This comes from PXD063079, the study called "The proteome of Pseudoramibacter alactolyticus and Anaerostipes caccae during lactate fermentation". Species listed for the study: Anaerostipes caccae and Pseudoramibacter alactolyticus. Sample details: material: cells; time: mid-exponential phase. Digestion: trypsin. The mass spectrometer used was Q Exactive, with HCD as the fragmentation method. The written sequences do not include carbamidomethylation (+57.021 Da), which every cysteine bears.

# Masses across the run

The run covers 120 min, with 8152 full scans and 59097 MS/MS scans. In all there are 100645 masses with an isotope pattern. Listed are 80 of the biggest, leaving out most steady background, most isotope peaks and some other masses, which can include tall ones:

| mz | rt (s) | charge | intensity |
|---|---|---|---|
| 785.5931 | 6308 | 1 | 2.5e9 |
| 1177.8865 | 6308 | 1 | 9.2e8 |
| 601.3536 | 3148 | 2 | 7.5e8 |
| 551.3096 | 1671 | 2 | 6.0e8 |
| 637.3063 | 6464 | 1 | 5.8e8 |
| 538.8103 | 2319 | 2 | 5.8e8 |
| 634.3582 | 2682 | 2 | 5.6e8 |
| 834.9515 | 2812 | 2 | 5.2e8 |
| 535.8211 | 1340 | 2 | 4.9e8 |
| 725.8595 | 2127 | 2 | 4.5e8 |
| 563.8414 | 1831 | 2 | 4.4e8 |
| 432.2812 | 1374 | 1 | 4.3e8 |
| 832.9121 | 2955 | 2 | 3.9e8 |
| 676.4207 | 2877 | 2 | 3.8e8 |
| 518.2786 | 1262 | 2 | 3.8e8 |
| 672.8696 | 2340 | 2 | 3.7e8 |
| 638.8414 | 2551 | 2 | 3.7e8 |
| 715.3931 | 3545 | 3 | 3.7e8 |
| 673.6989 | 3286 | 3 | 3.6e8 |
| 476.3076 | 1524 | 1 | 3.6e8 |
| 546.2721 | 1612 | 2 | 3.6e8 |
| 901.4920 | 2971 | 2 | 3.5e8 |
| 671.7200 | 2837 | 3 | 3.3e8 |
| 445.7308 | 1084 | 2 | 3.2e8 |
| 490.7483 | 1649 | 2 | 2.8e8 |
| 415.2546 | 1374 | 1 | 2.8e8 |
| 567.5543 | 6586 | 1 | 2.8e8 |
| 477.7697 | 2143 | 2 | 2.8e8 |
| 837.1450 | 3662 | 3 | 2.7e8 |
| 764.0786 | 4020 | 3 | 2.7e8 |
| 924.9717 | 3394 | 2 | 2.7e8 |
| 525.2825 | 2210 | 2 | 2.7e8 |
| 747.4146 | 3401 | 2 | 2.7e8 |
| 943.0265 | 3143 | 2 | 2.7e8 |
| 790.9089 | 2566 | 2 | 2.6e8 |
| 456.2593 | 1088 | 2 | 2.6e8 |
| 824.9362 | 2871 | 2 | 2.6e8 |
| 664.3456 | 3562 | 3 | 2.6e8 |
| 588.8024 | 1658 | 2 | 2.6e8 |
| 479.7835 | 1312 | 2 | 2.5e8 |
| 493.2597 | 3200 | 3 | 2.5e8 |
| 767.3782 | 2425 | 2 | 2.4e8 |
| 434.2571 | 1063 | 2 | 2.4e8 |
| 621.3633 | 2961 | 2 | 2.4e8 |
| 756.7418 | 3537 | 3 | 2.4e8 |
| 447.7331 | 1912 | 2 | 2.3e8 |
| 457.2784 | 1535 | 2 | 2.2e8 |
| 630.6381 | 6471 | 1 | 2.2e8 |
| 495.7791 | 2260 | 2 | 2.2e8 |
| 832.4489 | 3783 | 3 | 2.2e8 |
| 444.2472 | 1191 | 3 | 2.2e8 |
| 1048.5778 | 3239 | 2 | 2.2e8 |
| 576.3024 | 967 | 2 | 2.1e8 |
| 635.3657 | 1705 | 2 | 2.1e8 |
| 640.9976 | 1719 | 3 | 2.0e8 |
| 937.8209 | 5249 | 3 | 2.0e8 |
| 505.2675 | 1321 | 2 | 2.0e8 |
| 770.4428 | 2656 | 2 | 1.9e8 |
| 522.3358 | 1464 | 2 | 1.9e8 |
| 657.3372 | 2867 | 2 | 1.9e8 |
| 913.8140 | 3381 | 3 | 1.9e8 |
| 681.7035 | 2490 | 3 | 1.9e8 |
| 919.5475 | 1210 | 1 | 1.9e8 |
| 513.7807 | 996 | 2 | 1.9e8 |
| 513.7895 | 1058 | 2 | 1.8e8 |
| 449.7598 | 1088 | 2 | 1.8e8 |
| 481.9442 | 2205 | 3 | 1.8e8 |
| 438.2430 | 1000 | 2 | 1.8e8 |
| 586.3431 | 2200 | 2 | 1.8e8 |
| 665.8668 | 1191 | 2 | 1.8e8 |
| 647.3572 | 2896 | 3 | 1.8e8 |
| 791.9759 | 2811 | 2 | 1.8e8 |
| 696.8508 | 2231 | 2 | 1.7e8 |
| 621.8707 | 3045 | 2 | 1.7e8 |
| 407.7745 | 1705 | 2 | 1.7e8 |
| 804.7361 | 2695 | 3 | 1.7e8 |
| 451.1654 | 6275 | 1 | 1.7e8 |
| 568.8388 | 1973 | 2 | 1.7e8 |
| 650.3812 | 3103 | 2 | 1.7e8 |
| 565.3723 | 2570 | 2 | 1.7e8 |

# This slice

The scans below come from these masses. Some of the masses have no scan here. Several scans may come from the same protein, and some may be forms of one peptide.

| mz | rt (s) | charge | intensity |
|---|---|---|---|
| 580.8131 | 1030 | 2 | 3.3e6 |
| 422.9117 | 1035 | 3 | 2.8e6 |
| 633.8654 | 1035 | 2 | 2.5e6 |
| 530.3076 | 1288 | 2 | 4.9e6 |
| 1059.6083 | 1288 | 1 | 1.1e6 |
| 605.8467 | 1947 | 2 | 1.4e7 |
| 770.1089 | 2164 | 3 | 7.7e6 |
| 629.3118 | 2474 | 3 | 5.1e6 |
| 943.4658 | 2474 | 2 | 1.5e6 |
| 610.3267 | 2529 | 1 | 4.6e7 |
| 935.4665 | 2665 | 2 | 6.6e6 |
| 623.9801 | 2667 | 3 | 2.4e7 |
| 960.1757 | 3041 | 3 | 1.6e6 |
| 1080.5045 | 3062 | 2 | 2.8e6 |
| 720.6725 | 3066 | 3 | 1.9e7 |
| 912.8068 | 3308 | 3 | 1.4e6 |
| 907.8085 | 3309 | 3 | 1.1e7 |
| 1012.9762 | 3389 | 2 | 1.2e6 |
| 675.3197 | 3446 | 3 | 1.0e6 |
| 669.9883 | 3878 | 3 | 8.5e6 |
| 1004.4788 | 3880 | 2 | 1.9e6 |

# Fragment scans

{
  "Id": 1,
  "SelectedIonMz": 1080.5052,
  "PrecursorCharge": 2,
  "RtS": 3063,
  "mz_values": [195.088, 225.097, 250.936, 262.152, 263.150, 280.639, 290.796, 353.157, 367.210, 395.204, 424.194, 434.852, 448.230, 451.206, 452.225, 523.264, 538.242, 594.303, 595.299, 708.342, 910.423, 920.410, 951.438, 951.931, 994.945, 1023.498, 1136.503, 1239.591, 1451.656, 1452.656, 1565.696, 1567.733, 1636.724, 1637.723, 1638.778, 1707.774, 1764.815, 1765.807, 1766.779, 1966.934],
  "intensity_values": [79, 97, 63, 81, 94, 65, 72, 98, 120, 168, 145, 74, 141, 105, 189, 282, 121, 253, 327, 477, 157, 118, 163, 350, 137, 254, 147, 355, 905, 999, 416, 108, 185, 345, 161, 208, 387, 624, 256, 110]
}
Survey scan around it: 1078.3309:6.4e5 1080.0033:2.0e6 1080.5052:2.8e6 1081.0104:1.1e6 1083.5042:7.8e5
Top hit: AVSHGAANPDTDIWEFWSR with an M+1 precursor [0.99]
Protein: Alcohol dehydrogenase, iron-dependent (ANACAC_01728, B0MDT5, Anaerostipes caccae)
Identified fragments: {"y2": 262.152, "y3": 448.230, "y4": 595.299, "y6": 910.423, "y7": 1023.498, "y9": 1239.591, "y11": 1451.656, "y12": 1565.696, "y13": 1636.724, "y14": 1707.774, "y15": 1764.815, "y16 2+": 951.438, "y17 2+": 994.945, "b4": 395.204, "b5": 452.225, "b6": 523.264, "b7": 594.303, "b8": 708.342, "b10": 920.410, "b12": 1136.503, "a4": 367.210, "internal-HG": 195.088, "internal-SH": 225.097, "internal-SHGA": 353.157, "y11 13C": 1452.656, "y13 13C": 1637.723, "y15 13C": 1765.807}

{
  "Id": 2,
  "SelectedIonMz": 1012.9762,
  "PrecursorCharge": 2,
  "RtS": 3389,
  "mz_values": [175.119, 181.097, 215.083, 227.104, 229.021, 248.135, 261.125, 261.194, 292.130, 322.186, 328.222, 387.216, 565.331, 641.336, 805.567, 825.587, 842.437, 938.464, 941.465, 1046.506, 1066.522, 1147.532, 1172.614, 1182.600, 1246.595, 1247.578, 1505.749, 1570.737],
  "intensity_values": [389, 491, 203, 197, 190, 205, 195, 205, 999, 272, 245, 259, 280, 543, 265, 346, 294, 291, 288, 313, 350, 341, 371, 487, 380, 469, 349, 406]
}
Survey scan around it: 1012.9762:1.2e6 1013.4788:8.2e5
Top hit: YQVGCGIVDIM(+15.99)MHTLDR with an M+1 precursor [0.50]; else YQVGCGIVDIMM(+15.99)HTLDR with an M+1 precursor [0.40]
Protein: Alcohol dehydrogenase, iron-dependent (ANACAC_01728, B0MDT5, Anaerostipes caccae)
Identified fragments for the first candidate: {"y1": 175.119, "y5": 641.336, "y9": 1147.532, "y10": 1246.595, "b2": 292.130, "y10-CH4SO": 1182.600}

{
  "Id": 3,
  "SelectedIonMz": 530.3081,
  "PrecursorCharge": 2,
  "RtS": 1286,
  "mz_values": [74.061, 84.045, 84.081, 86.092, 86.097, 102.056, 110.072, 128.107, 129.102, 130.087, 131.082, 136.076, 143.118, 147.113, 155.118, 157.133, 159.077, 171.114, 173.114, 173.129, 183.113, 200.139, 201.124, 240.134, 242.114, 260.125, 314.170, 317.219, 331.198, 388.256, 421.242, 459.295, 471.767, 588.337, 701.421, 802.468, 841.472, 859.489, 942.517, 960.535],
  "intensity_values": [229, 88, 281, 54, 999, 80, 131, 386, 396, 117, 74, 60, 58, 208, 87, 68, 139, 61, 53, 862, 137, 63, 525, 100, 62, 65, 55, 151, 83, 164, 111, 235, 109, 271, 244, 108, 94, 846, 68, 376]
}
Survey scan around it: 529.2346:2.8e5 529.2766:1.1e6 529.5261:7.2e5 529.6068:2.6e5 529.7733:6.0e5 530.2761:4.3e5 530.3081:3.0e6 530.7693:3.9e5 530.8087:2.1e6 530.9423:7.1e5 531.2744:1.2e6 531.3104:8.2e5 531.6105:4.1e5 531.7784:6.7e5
Top hit: VTGTLEAAGLK [0.99]
Protein: Alcohol dehydrogenase, iron-dependent (ANACAC_01728, B0MDT5, Anaerostipes caccae)
Identified fragments: {"y1": 147.113, "y3": 317.219, "y4": 388.256, "y5": 459.295, "y6": 588.337, "y7": 701.421, "y8": 802.468, "y9": 859.489, "y10": 960.535, "b2": 201.124, "y1-H2O": 129.102, "y1-NH3": 130.087, "y9-H2O": 841.472, "y9-H2O 2+": 421.242, "y10-H2O 2+": 471.767, "b2-H2O": 183.113, "b3-H2O": 240.134, "a2": 173.129, "internal-TG-CO": 131.082, "internal-GL-CO": 143.118, "internal-TG": 159.077, "internal-GL": 171.114, "internal-TGT-H2O": 242.114, "internal-TGT": 260.125, "internal-LEA": 314.170, "Imm-T": 74.061, "Imm-E-H2O": 84.045, "Imm-K-NH3": 84.081, "Imm-L/I": 86.097, "Imm-E": 102.056}

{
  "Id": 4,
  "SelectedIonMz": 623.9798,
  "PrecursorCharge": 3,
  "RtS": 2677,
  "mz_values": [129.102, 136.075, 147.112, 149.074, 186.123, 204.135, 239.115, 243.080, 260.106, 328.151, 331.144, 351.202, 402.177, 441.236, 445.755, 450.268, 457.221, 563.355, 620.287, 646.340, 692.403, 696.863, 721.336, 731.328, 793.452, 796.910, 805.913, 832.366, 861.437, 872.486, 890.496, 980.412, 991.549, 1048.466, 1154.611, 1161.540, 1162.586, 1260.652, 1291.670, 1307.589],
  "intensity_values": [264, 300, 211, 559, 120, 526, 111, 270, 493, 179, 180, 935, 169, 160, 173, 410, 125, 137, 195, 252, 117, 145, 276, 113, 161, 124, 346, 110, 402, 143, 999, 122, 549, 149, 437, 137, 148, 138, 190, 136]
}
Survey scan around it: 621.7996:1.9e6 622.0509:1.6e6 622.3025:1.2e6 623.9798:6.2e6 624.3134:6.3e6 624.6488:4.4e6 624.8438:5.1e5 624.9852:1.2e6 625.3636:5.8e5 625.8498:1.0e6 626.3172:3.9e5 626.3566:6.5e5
Top hit: MQAFTHYTPTEIVFGK [0.99]
Protein: Alcohol dehydrogenase, iron-dependent (ANACAC_01728, B0MDT5, Anaerostipes caccae)
Identified fragments: {"y1": 147.112, "y2": 204.135, "y3": 351.202, "y4": 450.268, "y5": 563.355, "y6": 692.403, "y7": 793.452, "y8": 890.496, "y8 2+": 445.755, "y9": 991.549, "y10": 1154.611, "y11": 1291.670, "y11 2+": 646.340, "y12 2+": 696.863, "y14 2+": 805.913, "b2": 260.106, "b3": 331.144, "b11": 1307.589, "y1-H2O": 129.102, "y2-H2O": 186.123, "y8-H2O": 872.486, "y14-H2O 2+": 796.910, "y15-NH3 2+": 861.437, "b2-NH3": 243.080, "internal-TH": 239.115, "internal-PTE": 328.151, "internal-THY": 402.177, "internal-PTEI": 441.236, "internal-AFTH": 457.221, "Imm-Y": 136.075}

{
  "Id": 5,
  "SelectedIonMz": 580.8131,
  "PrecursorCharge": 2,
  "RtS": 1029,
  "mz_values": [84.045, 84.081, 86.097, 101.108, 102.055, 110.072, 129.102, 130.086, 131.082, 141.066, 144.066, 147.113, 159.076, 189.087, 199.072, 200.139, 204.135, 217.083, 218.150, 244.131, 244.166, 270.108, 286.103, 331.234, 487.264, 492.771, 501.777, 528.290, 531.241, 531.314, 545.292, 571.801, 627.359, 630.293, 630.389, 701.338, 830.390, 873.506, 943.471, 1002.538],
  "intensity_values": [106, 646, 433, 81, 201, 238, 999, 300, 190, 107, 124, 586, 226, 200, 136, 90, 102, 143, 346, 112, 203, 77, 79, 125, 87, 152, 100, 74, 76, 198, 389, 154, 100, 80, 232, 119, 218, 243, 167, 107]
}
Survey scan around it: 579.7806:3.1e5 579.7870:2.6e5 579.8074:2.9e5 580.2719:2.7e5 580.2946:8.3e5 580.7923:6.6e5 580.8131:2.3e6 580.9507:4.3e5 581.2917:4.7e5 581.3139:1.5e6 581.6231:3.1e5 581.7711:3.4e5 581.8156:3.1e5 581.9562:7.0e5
Top hit: ASEDKVAELAK [0.99]
Protein: Alcohol dehydrogenase, iron-dependent (ANACAC_01728, B0MDT5, Anaerostipes caccae)
Identified fragments: {"y1": 147.113, "y2": 218.150, "y3": 331.234, "y5": 531.314, "y8": 873.506, "y9": 1002.538, "y9 2+": 501.777, "y10 2+": 545.292, "b2": 159.076, "b5": 531.241, "b8": 830.390, "b9": 943.471, "y1-H2O": 129.102, "y1-NH3": 130.086, "y2-H2O": 200.139, "y9-H2O 2+": 492.771, "b2-H2O": 141.066, "b3-H2O": 270.108, "a2": 131.082, "precursor-H2O 2+": 571.801, "internal-SE-CO": 189.087, "internal-SE-H2O": 199.072, "internal-SE": 217.083, "internal-DK": 244.131, "Imm-E-H2O": 84.045, "Imm-K-NH3": 84.081, "Imm-L/I": 86.097, "Imm-K": 101.108, "Imm-E": 102.055}

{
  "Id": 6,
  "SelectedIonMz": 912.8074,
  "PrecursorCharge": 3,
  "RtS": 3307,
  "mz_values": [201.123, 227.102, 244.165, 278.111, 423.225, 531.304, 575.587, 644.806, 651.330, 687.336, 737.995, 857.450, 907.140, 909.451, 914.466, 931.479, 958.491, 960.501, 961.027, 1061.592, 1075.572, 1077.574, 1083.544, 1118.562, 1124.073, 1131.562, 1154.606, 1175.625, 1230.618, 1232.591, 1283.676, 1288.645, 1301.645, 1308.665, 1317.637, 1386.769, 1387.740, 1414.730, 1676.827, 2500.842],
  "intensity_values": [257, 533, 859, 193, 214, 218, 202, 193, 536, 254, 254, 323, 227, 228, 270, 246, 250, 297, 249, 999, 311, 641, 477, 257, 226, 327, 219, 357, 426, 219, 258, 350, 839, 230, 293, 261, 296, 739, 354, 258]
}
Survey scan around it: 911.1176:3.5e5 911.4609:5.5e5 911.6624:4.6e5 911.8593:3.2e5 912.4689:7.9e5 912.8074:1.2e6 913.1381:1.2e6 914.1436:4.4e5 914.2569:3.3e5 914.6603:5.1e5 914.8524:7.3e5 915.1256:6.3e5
Top hit: GLSTDLNRPEFAIM(+15.99)NPELTYTLPK [0.90]
Protein: Alcohol dehydrogenase, iron-dependent (ANACAC_01728, B0MDT5, Anaerostipes caccae)
Identified fragments: {"y2": 244.165, "y9": 1061.592, "y9 2+": 531.304, "y10": 1175.625, "y18 2+": 1075.572, "b8": 857.450, "b10": 1083.544, "b11": 1230.618, "b12": 1301.645, "b12 2+": 651.330, "b13": 1414.730, "y16-H2O 2+": 931.479, "b20-NH3 2+": 1131.562, "precursor-NH3 3+": 907.140, "internal-LS": 201.123, "internal-PE": 227.102}

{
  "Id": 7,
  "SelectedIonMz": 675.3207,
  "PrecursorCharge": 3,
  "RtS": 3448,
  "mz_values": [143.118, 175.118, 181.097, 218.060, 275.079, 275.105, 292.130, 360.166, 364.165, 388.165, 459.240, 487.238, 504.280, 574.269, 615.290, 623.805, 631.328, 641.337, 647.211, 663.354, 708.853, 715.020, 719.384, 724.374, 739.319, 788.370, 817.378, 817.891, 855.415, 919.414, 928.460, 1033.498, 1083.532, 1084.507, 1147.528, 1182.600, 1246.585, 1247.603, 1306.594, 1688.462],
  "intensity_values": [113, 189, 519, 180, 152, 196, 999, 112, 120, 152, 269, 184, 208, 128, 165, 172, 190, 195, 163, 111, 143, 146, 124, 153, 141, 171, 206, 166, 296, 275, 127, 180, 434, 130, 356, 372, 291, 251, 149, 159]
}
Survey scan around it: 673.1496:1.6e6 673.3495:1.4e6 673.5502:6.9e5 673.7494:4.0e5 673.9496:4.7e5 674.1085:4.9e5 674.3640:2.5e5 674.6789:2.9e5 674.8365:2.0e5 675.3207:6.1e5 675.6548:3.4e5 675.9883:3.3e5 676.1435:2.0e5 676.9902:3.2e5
Top hit: YQVGCGIVDIMM(+15.99)HTLDR [0.95]
Protein: Alcohol dehydrogenase, iron-dependent (ANACAC_01728, B0MDT5, Anaerostipes caccae)
Identified fragments: {"y1": 175.118, "y4": 504.280, "y5": 641.337, "y6": 788.370, "y7": 919.414, "y9": 1147.528, "y9 2+": 574.269, "y10": 1246.585, "y10 2+": 623.805, "y12 2+": 708.853, "y14 2+": 817.378, "b2": 292.130, "y6-CH4SO": 724.374, "y7-CH4SO": 855.415, "y9-CH4SO": 1083.532, "y10-CH4SO": 1182.600, "y10-NH3 2+": 615.290, "b2-NH3": 275.105, "internal-GC": 218.060, "internal-GCG": 275.079, "internal-GCGI": 388.165}

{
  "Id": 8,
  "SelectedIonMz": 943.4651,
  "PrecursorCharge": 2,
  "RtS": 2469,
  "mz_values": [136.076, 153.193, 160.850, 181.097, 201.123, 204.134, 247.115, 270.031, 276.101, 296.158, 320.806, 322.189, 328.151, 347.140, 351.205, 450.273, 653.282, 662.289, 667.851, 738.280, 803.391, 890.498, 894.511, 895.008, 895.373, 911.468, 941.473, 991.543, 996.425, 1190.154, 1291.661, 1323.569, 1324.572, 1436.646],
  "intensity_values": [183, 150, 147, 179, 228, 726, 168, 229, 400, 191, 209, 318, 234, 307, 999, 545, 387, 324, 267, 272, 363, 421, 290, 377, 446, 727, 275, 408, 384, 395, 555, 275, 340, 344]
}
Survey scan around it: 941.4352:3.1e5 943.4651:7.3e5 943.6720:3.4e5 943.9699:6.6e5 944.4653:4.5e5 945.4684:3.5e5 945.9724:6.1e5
Compared with scan 4, the neutral mass is about 16.00 Da heavier. Shared peaks include that scan's y2, y3, y4, y8, y9 and y11. Moved by the same mass: that scan's b2 to 276.101, b3 to 347.140, b11 to 1323.569.
Top hit: M(+15.99)QAFTHYTPTEIVFGK [0.99]
Protein: Alcohol dehydrogenase, iron-dependent (ANACAC_01728, B0MDT5, Anaerostipes caccae)
Identified fragments: {"y2": 204.134, "y3": 351.205, "y4": 450.273, "y8": 890.498, "y9": 991.543, "y11": 1291.661, "b2": 276.101, "b3": 347.140, "b7": 895.373, "b8": 996.425, "b11": 1323.569, "b11 2+": 662.289, "b12": 1436.646, "b11-H2O 2+": 653.282, "precursor-CH4SO 2+": 911.468, "internal-PTE": 328.151, "Imm-Y": 136.076, "b11 13C": 1324.572}

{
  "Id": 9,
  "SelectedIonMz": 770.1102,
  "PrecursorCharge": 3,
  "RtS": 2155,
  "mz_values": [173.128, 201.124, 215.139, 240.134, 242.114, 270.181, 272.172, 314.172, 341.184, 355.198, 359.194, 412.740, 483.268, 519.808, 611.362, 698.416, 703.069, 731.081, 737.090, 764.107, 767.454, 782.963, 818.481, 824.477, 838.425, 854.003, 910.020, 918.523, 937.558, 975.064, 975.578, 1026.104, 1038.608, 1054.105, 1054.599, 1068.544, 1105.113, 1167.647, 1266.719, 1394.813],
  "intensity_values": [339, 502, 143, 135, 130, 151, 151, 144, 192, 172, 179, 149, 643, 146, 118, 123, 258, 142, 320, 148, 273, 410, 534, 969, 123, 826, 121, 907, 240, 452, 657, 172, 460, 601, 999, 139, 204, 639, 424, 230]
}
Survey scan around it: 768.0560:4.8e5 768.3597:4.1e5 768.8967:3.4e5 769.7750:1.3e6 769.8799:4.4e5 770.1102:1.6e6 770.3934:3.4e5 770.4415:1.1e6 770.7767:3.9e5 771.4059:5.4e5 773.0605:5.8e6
Top hit: VTGTLEAAGLKVETIGGVKPNPR with an M+1 precursor [0.99]
Protein: Alcohol dehydrogenase, iron-dependent (ANACAC_01728, B0MDT5, Anaerostipes caccae)
Identified fragments: {"y2": 272.172, "y4": 483.268, "y5": 611.362, "y7": 767.454, "y8": 824.477, "y8 2+": 412.740, "y9": 937.558, "y10": 1038.608, "y10 2+": 519.808, "y11": 1167.647, "y12": 1266.719, "y13": 1394.813, "y15 2+": 782.963, "y16 2+": 818.481, "y17 2+": 854.003, "y18 2+": 918.523, "y19 2+": 975.064, "y21 2+": 1054.105, "y21 3+": 703.069, "b2": 201.124, "b4": 359.194, "b3-H2O": 240.134, "b4-H2O": 341.184, "a2": 173.128, "internal-TL": 215.139, "internal-LEA": 314.172, "y21 2+ 13C": 1054.599}

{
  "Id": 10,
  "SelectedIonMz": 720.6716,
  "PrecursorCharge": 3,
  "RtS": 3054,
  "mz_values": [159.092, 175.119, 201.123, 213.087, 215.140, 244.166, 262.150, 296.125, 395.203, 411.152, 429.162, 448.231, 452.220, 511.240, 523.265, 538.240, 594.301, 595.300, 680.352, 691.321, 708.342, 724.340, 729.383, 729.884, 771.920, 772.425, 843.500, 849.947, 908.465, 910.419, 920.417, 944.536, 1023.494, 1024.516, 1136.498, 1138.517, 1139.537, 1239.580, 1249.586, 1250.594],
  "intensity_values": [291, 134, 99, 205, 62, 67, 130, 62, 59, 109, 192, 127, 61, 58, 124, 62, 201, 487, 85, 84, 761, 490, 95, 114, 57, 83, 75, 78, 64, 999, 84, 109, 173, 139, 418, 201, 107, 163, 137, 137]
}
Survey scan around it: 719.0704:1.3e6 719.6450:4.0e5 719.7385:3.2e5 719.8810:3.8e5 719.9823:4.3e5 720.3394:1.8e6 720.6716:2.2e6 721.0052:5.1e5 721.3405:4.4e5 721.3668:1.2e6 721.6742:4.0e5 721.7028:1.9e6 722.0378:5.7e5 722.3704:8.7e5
Top hit: AVSHGAANPDTDIWEFWSR with an M+1 precursor [0.99]
Protein: Alcohol dehydrogenase, iron-dependent (ANACAC_01728, B0MDT5, Anaerostipes caccae)
Identified fragments: {"y1": 175.119, "y2": 262.150, "y3": 448.231, "y4": 595.300, "y5": 724.340, "y6": 910.419, "y7": 1023.494, "y8": 1138.517, "y9": 1239.580, "b4": 395.203, "b5": 452.220, "b6": 523.265, "b7": 594.301, "b8": 708.342, "b10": 920.417, "b11 2+": 511.240, "b12": 1136.498, "b13": 1249.586, "b8-NH3": 691.321, "internal-PD": 213.087, "internal-PDTD": 429.162, "Imm-W": 159.092, "b13 13C": 1250.594}

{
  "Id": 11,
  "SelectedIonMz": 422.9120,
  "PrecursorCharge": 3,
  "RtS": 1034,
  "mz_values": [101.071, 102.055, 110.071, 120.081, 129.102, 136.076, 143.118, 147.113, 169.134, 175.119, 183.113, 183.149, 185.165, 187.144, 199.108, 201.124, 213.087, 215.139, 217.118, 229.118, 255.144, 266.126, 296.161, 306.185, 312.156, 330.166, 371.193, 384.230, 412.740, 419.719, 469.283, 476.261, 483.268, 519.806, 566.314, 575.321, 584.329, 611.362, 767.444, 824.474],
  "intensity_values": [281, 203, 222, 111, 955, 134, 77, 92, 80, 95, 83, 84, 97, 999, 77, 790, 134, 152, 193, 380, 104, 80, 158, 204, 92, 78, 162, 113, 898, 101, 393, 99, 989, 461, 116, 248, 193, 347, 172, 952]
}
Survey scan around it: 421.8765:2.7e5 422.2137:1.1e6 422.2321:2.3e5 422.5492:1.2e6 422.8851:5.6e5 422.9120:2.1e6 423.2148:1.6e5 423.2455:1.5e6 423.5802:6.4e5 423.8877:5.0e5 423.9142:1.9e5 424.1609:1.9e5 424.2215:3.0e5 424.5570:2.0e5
Top hit: VETIGGVKPNPR [0.99]
Protein: Alcohol dehydrogenase, iron-dependent (ANACAC_01728, B0MDT5, Anaerostipes caccae)
Identified fragments: {"y1": 175.119, "y4": 483.268, "y5": 611.362, "y5 2+": 306.185, "y7 2+": 384.230, "y8": 824.474, "y8 2+": 412.740, "y9 2+": 469.283, "y10 2+": 519.806, "y11 2+": 584.329, "b2": 229.118, "b3": 330.166, "y2-NH3": 255.144, "y11-H2O 2+": 575.321, "b3-H2O": 312.156, "a2": 201.124, "internal-TI-CO": 187.144, "internal-TI": 215.139, "Imm-E": 102.055}

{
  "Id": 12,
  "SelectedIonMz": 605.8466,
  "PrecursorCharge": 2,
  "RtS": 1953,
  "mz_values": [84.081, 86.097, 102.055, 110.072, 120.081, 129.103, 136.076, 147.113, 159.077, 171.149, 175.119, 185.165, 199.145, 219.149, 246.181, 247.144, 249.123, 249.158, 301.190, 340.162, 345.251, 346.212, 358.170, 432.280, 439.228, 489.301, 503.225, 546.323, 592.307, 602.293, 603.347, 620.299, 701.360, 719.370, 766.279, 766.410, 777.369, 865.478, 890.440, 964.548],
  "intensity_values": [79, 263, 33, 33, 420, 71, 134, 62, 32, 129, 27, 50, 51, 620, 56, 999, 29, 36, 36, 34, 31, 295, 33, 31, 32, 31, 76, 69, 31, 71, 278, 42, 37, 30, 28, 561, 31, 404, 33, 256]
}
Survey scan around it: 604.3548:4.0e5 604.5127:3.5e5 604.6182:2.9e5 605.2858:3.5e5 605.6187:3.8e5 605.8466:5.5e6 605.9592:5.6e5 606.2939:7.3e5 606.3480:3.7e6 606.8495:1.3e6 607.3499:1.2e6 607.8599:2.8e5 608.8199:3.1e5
Top hit: VFVVYGGGSVVK [0.99]
Protein: Alcohol dehydrogenase, iron-dependent (ANACAC_01728, B0MDT5, Anaerostipes caccae)
Identified fragments: {"y1": 147.113, "y2": 246.181, "y3": 345.251, "y4": 432.280, "y5": 489.301, "y6": 546.323, "y7": 603.347, "y8": 766.410, "y9": 865.478, "y10": 964.548, "b2": 247.144, "b3": 346.212, "y1-H2O": 129.103, "a2": 219.149, "internal-VV-CO": 171.149, "internal-VV": 199.145, "Imm-K-NH3": 84.081, "Imm-F": 120.081, "Imm-Y": 136.076}

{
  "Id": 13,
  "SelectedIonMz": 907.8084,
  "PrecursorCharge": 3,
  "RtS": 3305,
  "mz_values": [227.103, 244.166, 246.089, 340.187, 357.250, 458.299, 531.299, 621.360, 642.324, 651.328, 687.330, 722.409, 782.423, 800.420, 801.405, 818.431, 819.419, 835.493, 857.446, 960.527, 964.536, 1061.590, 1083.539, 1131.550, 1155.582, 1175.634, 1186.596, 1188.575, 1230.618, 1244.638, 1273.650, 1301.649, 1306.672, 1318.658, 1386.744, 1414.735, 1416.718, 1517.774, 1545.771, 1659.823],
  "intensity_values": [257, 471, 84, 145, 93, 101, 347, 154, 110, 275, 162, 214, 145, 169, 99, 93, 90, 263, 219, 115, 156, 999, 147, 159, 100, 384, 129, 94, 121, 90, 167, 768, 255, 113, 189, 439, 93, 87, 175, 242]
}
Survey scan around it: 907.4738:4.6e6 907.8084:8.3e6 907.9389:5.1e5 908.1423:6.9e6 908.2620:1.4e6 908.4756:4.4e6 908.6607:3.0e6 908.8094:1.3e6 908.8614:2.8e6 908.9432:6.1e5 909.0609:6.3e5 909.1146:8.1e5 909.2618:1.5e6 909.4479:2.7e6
Top hit: GLSTDLNRPEFAIMNPELTYTLPK with an M+1 precursor [0.99]
Protein: Alcohol dehydrogenase, iron-dependent (ANACAC_01728, B0MDT5, Anaerostipes caccae)
Identified fragments: {"y2": 244.166, "y3": 357.250, "y4": 458.299, "y5": 621.360, "y6": 722.409, "y7": 835.493, "y8": 964.536, "y9": 1061.590, "y9 2+": 531.299, "y10": 1175.634, "y11": 1306.672, "b8": 857.446, "b10": 1083.539, "b11": 1230.618, "b12": 1301.649, "b12 2+": 651.328, "b13": 1414.735, "b14": 1545.771, "b15": 1659.823, "b12-H2O 2+": 642.324, "a12": 1273.650, "a13": 1386.744, "a14": 1517.774, "internal-PE": 227.103, "internal-MN": 246.089, "internal-PEL": 340.187}

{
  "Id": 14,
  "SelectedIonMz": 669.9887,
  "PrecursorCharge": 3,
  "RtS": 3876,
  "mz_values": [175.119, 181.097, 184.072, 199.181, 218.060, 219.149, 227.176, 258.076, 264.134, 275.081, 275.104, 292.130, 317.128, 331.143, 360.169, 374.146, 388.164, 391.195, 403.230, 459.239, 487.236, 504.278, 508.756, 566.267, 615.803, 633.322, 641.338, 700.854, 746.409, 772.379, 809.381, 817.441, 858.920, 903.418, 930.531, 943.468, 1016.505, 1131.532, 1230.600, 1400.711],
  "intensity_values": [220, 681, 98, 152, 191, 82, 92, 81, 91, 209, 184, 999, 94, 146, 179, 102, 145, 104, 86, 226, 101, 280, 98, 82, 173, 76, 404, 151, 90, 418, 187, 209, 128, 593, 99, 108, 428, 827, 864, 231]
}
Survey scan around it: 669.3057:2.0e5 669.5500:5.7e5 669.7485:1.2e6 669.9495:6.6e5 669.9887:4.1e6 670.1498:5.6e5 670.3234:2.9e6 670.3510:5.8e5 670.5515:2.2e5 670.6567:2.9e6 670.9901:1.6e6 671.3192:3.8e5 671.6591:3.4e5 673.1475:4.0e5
Compared with scan 7, the neutral mass is about 16.00 Da lighter. The peaks in common include scan 7's b2, y1, y4 and y5. Moved by the same mass, divided by the ion's charge: scan 7's y6 to 772.379, y7 to 903.418, y9 to 1131.532, y9 2+ to 566.267, y10 to 1230.600.
Top hit: YQVGCGIVDIMMHTLDR [0.99]
Protein: Alcohol dehydrogenase, iron-dependent (ANACAC_01728, B0MDT5, Anaerostipes caccae)
Identified fragments: {"y1": 175.119, "y3": 403.230, "y4": 504.278, "y5": 641.338, "y6": 772.379, "y7": 903.418, "y8": 1016.505, "y8 2+": 508.756, "y9": 1131.532, "y9 2+": 566.267, "y10": 1230.600, "y10 2+": 615.803, "y12": 1400.711, "y12 2+": 700.854, "y14 2+": 809.381, "y15 2+": 858.920, "b2": 292.130, "b3": 391.195, "b2-NH3": 275.104, "a2": 264.134, "internal-GC": 218.060, "internal-GCG": 275.081, "internal-VGC": 317.128, "internal-CGI": 331.143, "internal-GCGI": 388.164}

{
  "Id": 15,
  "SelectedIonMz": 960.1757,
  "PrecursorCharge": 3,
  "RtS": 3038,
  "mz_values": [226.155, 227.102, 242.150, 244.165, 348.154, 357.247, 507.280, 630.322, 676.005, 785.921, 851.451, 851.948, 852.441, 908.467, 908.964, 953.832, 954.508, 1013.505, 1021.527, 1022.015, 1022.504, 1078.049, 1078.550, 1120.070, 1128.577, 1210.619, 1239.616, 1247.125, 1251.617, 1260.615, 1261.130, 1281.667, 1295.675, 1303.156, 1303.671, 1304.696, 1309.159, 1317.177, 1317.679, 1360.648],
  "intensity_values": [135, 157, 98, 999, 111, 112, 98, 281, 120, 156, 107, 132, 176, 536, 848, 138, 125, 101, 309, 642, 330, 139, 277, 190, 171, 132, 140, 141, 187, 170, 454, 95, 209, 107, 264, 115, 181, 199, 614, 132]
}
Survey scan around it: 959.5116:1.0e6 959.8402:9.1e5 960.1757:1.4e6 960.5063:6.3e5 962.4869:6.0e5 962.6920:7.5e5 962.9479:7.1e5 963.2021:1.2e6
Top hit: RGLSTDLNRPEFAIMNPELTYTLPK with an M+2 precursor [0.90]
Protein: Alcohol dehydrogenase, iron-dependent (ANACAC_01728, B0MDT5, Anaerostipes caccae)
Identified fragments: {"y2": 244.165, "y3": 357.247, "b6": 630.322, "b9 2+": 507.280, "b14 2+": 785.921, "b15 2+": 851.451, "b16 2+": 908.467, "b18 2+": 1021.527, "b19 2+": 1078.049, "b20 2+": 1128.577, "b22 2+": 1260.615, "b23 2+": 1317.177, "y2-H2O": 226.155, "b20-NH3 2+": 1120.070, "b22-H2O 2+": 1251.617, "precursor-NH3 3+": 953.832, "internal-EFA": 348.154, "b15 2+ 13C": 851.948, "b16 2+ 13C": 908.964, "b19 2+ 13C": 1078.550, "b23 2+ 13C": 1317.679}

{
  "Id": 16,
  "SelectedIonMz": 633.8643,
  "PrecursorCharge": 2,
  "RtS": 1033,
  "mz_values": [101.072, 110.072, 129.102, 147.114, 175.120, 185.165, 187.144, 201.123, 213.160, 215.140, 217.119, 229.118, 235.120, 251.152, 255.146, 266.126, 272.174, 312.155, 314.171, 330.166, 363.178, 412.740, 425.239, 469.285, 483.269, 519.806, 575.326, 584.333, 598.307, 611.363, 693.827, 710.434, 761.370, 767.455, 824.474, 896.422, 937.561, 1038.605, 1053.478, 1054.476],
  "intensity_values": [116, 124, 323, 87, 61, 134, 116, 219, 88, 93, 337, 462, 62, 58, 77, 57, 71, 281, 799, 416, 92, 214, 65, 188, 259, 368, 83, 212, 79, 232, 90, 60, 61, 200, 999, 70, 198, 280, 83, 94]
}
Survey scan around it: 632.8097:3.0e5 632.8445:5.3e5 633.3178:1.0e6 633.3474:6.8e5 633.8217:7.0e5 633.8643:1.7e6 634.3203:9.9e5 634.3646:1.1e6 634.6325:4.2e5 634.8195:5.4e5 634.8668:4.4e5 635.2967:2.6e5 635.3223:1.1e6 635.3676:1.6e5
Same neutral mass as scan 11, at another charge and at about the same time. Recurring here: that scan's y1, y4, y5, y8, y8 2+, y9 2+, y10 2+ and y11 2+.
Top hit: VETIGGVKPNPR [0.99]
Protein: Alcohol dehydrogenase, iron-dependent (ANACAC_01728, B0MDT5, Anaerostipes caccae)
Identified fragments: {"y1": 175.120, "y2": 272.174, "y4": 483.269, "y5": 611.363, "y6": 710.434, "y7": 767.455, "y8": 824.474, "y8 2+": 412.740, "y9": 937.561, "y9 2+": 469.285, "y10": 1038.605, "y10 2+": 519.806, "y11 2+": 584.333, "b2": 229.118, "b3": 330.166, "y2-NH3": 255.146, "y11-H2O 2+": 575.326, "b3-H2O": 312.155, "b4-H2O": 425.239, "a2": 201.123, "internal-TI-CO": 187.144, "internal-TI": 215.140}

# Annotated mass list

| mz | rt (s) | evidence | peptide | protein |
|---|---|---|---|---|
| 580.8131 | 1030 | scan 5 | ASEDKVAELAK | Alcohol dehydrogenase, iron-dependent (B0MDT5) |
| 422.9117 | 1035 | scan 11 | VETIGGVKPNPR | Alcohol dehydrogenase, iron-dependent (B0MDT5) |
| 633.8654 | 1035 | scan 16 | VETIGGVKPNPR | Alcohol dehydrogenase, iron-dependent (B0MDT5) |
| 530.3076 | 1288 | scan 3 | VTGTLEAAGLK | Alcohol dehydrogenase, iron-dependent (B0MDT5) |
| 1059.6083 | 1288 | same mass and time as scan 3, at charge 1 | VTGTLEAAGLK | Alcohol dehydrogenase, iron-dependent (B0MDT5) |
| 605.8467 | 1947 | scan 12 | VFVVYGGGSVVK | Alcohol dehydrogenase, iron-dependent (B0MDT5) |
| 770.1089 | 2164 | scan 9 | VTGTLEAAGLKVETIGGVKPNPR with an M+1 precursor | Alcohol dehydrogenase, iron-dependent (B0MDT5) |
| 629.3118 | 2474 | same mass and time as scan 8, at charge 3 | M(+15.99)QAFTHYTPTEIVFGK | Alcohol dehydrogenase, iron-dependent (B0MDT5) |
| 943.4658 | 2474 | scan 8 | M(+15.99)QAFTHYTPTEIVFGK | Alcohol dehydrogenase, iron-dependent (B0MDT5) |
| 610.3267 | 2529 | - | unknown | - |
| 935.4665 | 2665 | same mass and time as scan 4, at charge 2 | MQAFTHYTPTEIVFGK | Alcohol dehydrogenase, iron-dependent (B0MDT5) |
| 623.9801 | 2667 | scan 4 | MQAFTHYTPTEIVFGK | Alcohol dehydrogenase, iron-dependent (B0MDT5) |
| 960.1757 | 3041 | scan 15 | RGLSTDLNRPEFAIMNPELTYTLPK with an M+2 precursor | Alcohol dehydrogenase, iron-dependent (B0MDT5) |
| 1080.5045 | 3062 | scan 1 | AVSHGAANPDTDIWEFWSR with an M+1 precursor | Alcohol dehydrogenase, iron-dependent (B0MDT5) |
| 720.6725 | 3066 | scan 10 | AVSHGAANPDTDIWEFWSR with an M+1 precursor | Alcohol dehydrogenase, iron-dependent (B0MDT5) |
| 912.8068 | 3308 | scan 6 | GLSTDLNRPEFAIM(+15.99)NPELTYTLPK | Alcohol dehydrogenase, iron-dependent (B0MDT5) |
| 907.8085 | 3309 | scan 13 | GLSTDLNRPEFAIMNPELTYTLPK with an M+1 precursor | Alcohol dehydrogenase, iron-dependent (B0MDT5) |
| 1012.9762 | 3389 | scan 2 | YQVGCGIVDIM(+15.99)MHTLDR with an M+1 precursor (site uncertain) | Alcohol dehydrogenase, iron-dependent (B0MDT5) |
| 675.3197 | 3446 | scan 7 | YQVGCGIVDIMM(+15.99)HTLDR | Alcohol dehydrogenase, iron-dependent (B0MDT5) |
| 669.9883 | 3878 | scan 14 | YQVGCGIVDIMMHTLDR | Alcohol dehydrogenase, iron-dependent (B0MDT5) |
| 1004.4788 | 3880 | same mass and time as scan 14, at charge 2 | YQVGCGIVDIMMHTLDR | Alcohol dehydrogenase, iron-dependent (B0MDT5) |

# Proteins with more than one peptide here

- Scans 1, 2, 3, 4, 5, 6, 7, 8, 9, 10, 11, 12, 13, 14, 15 and 16: 10 peptides of Alcohol dehydrogenase, iron-dependent (ANACAC_01728, B0MDT5, Anaerostipes caccae). These scans cover residues 3-29, 36-47, 54-76, 109-127 and 165-206 of its 396 residues.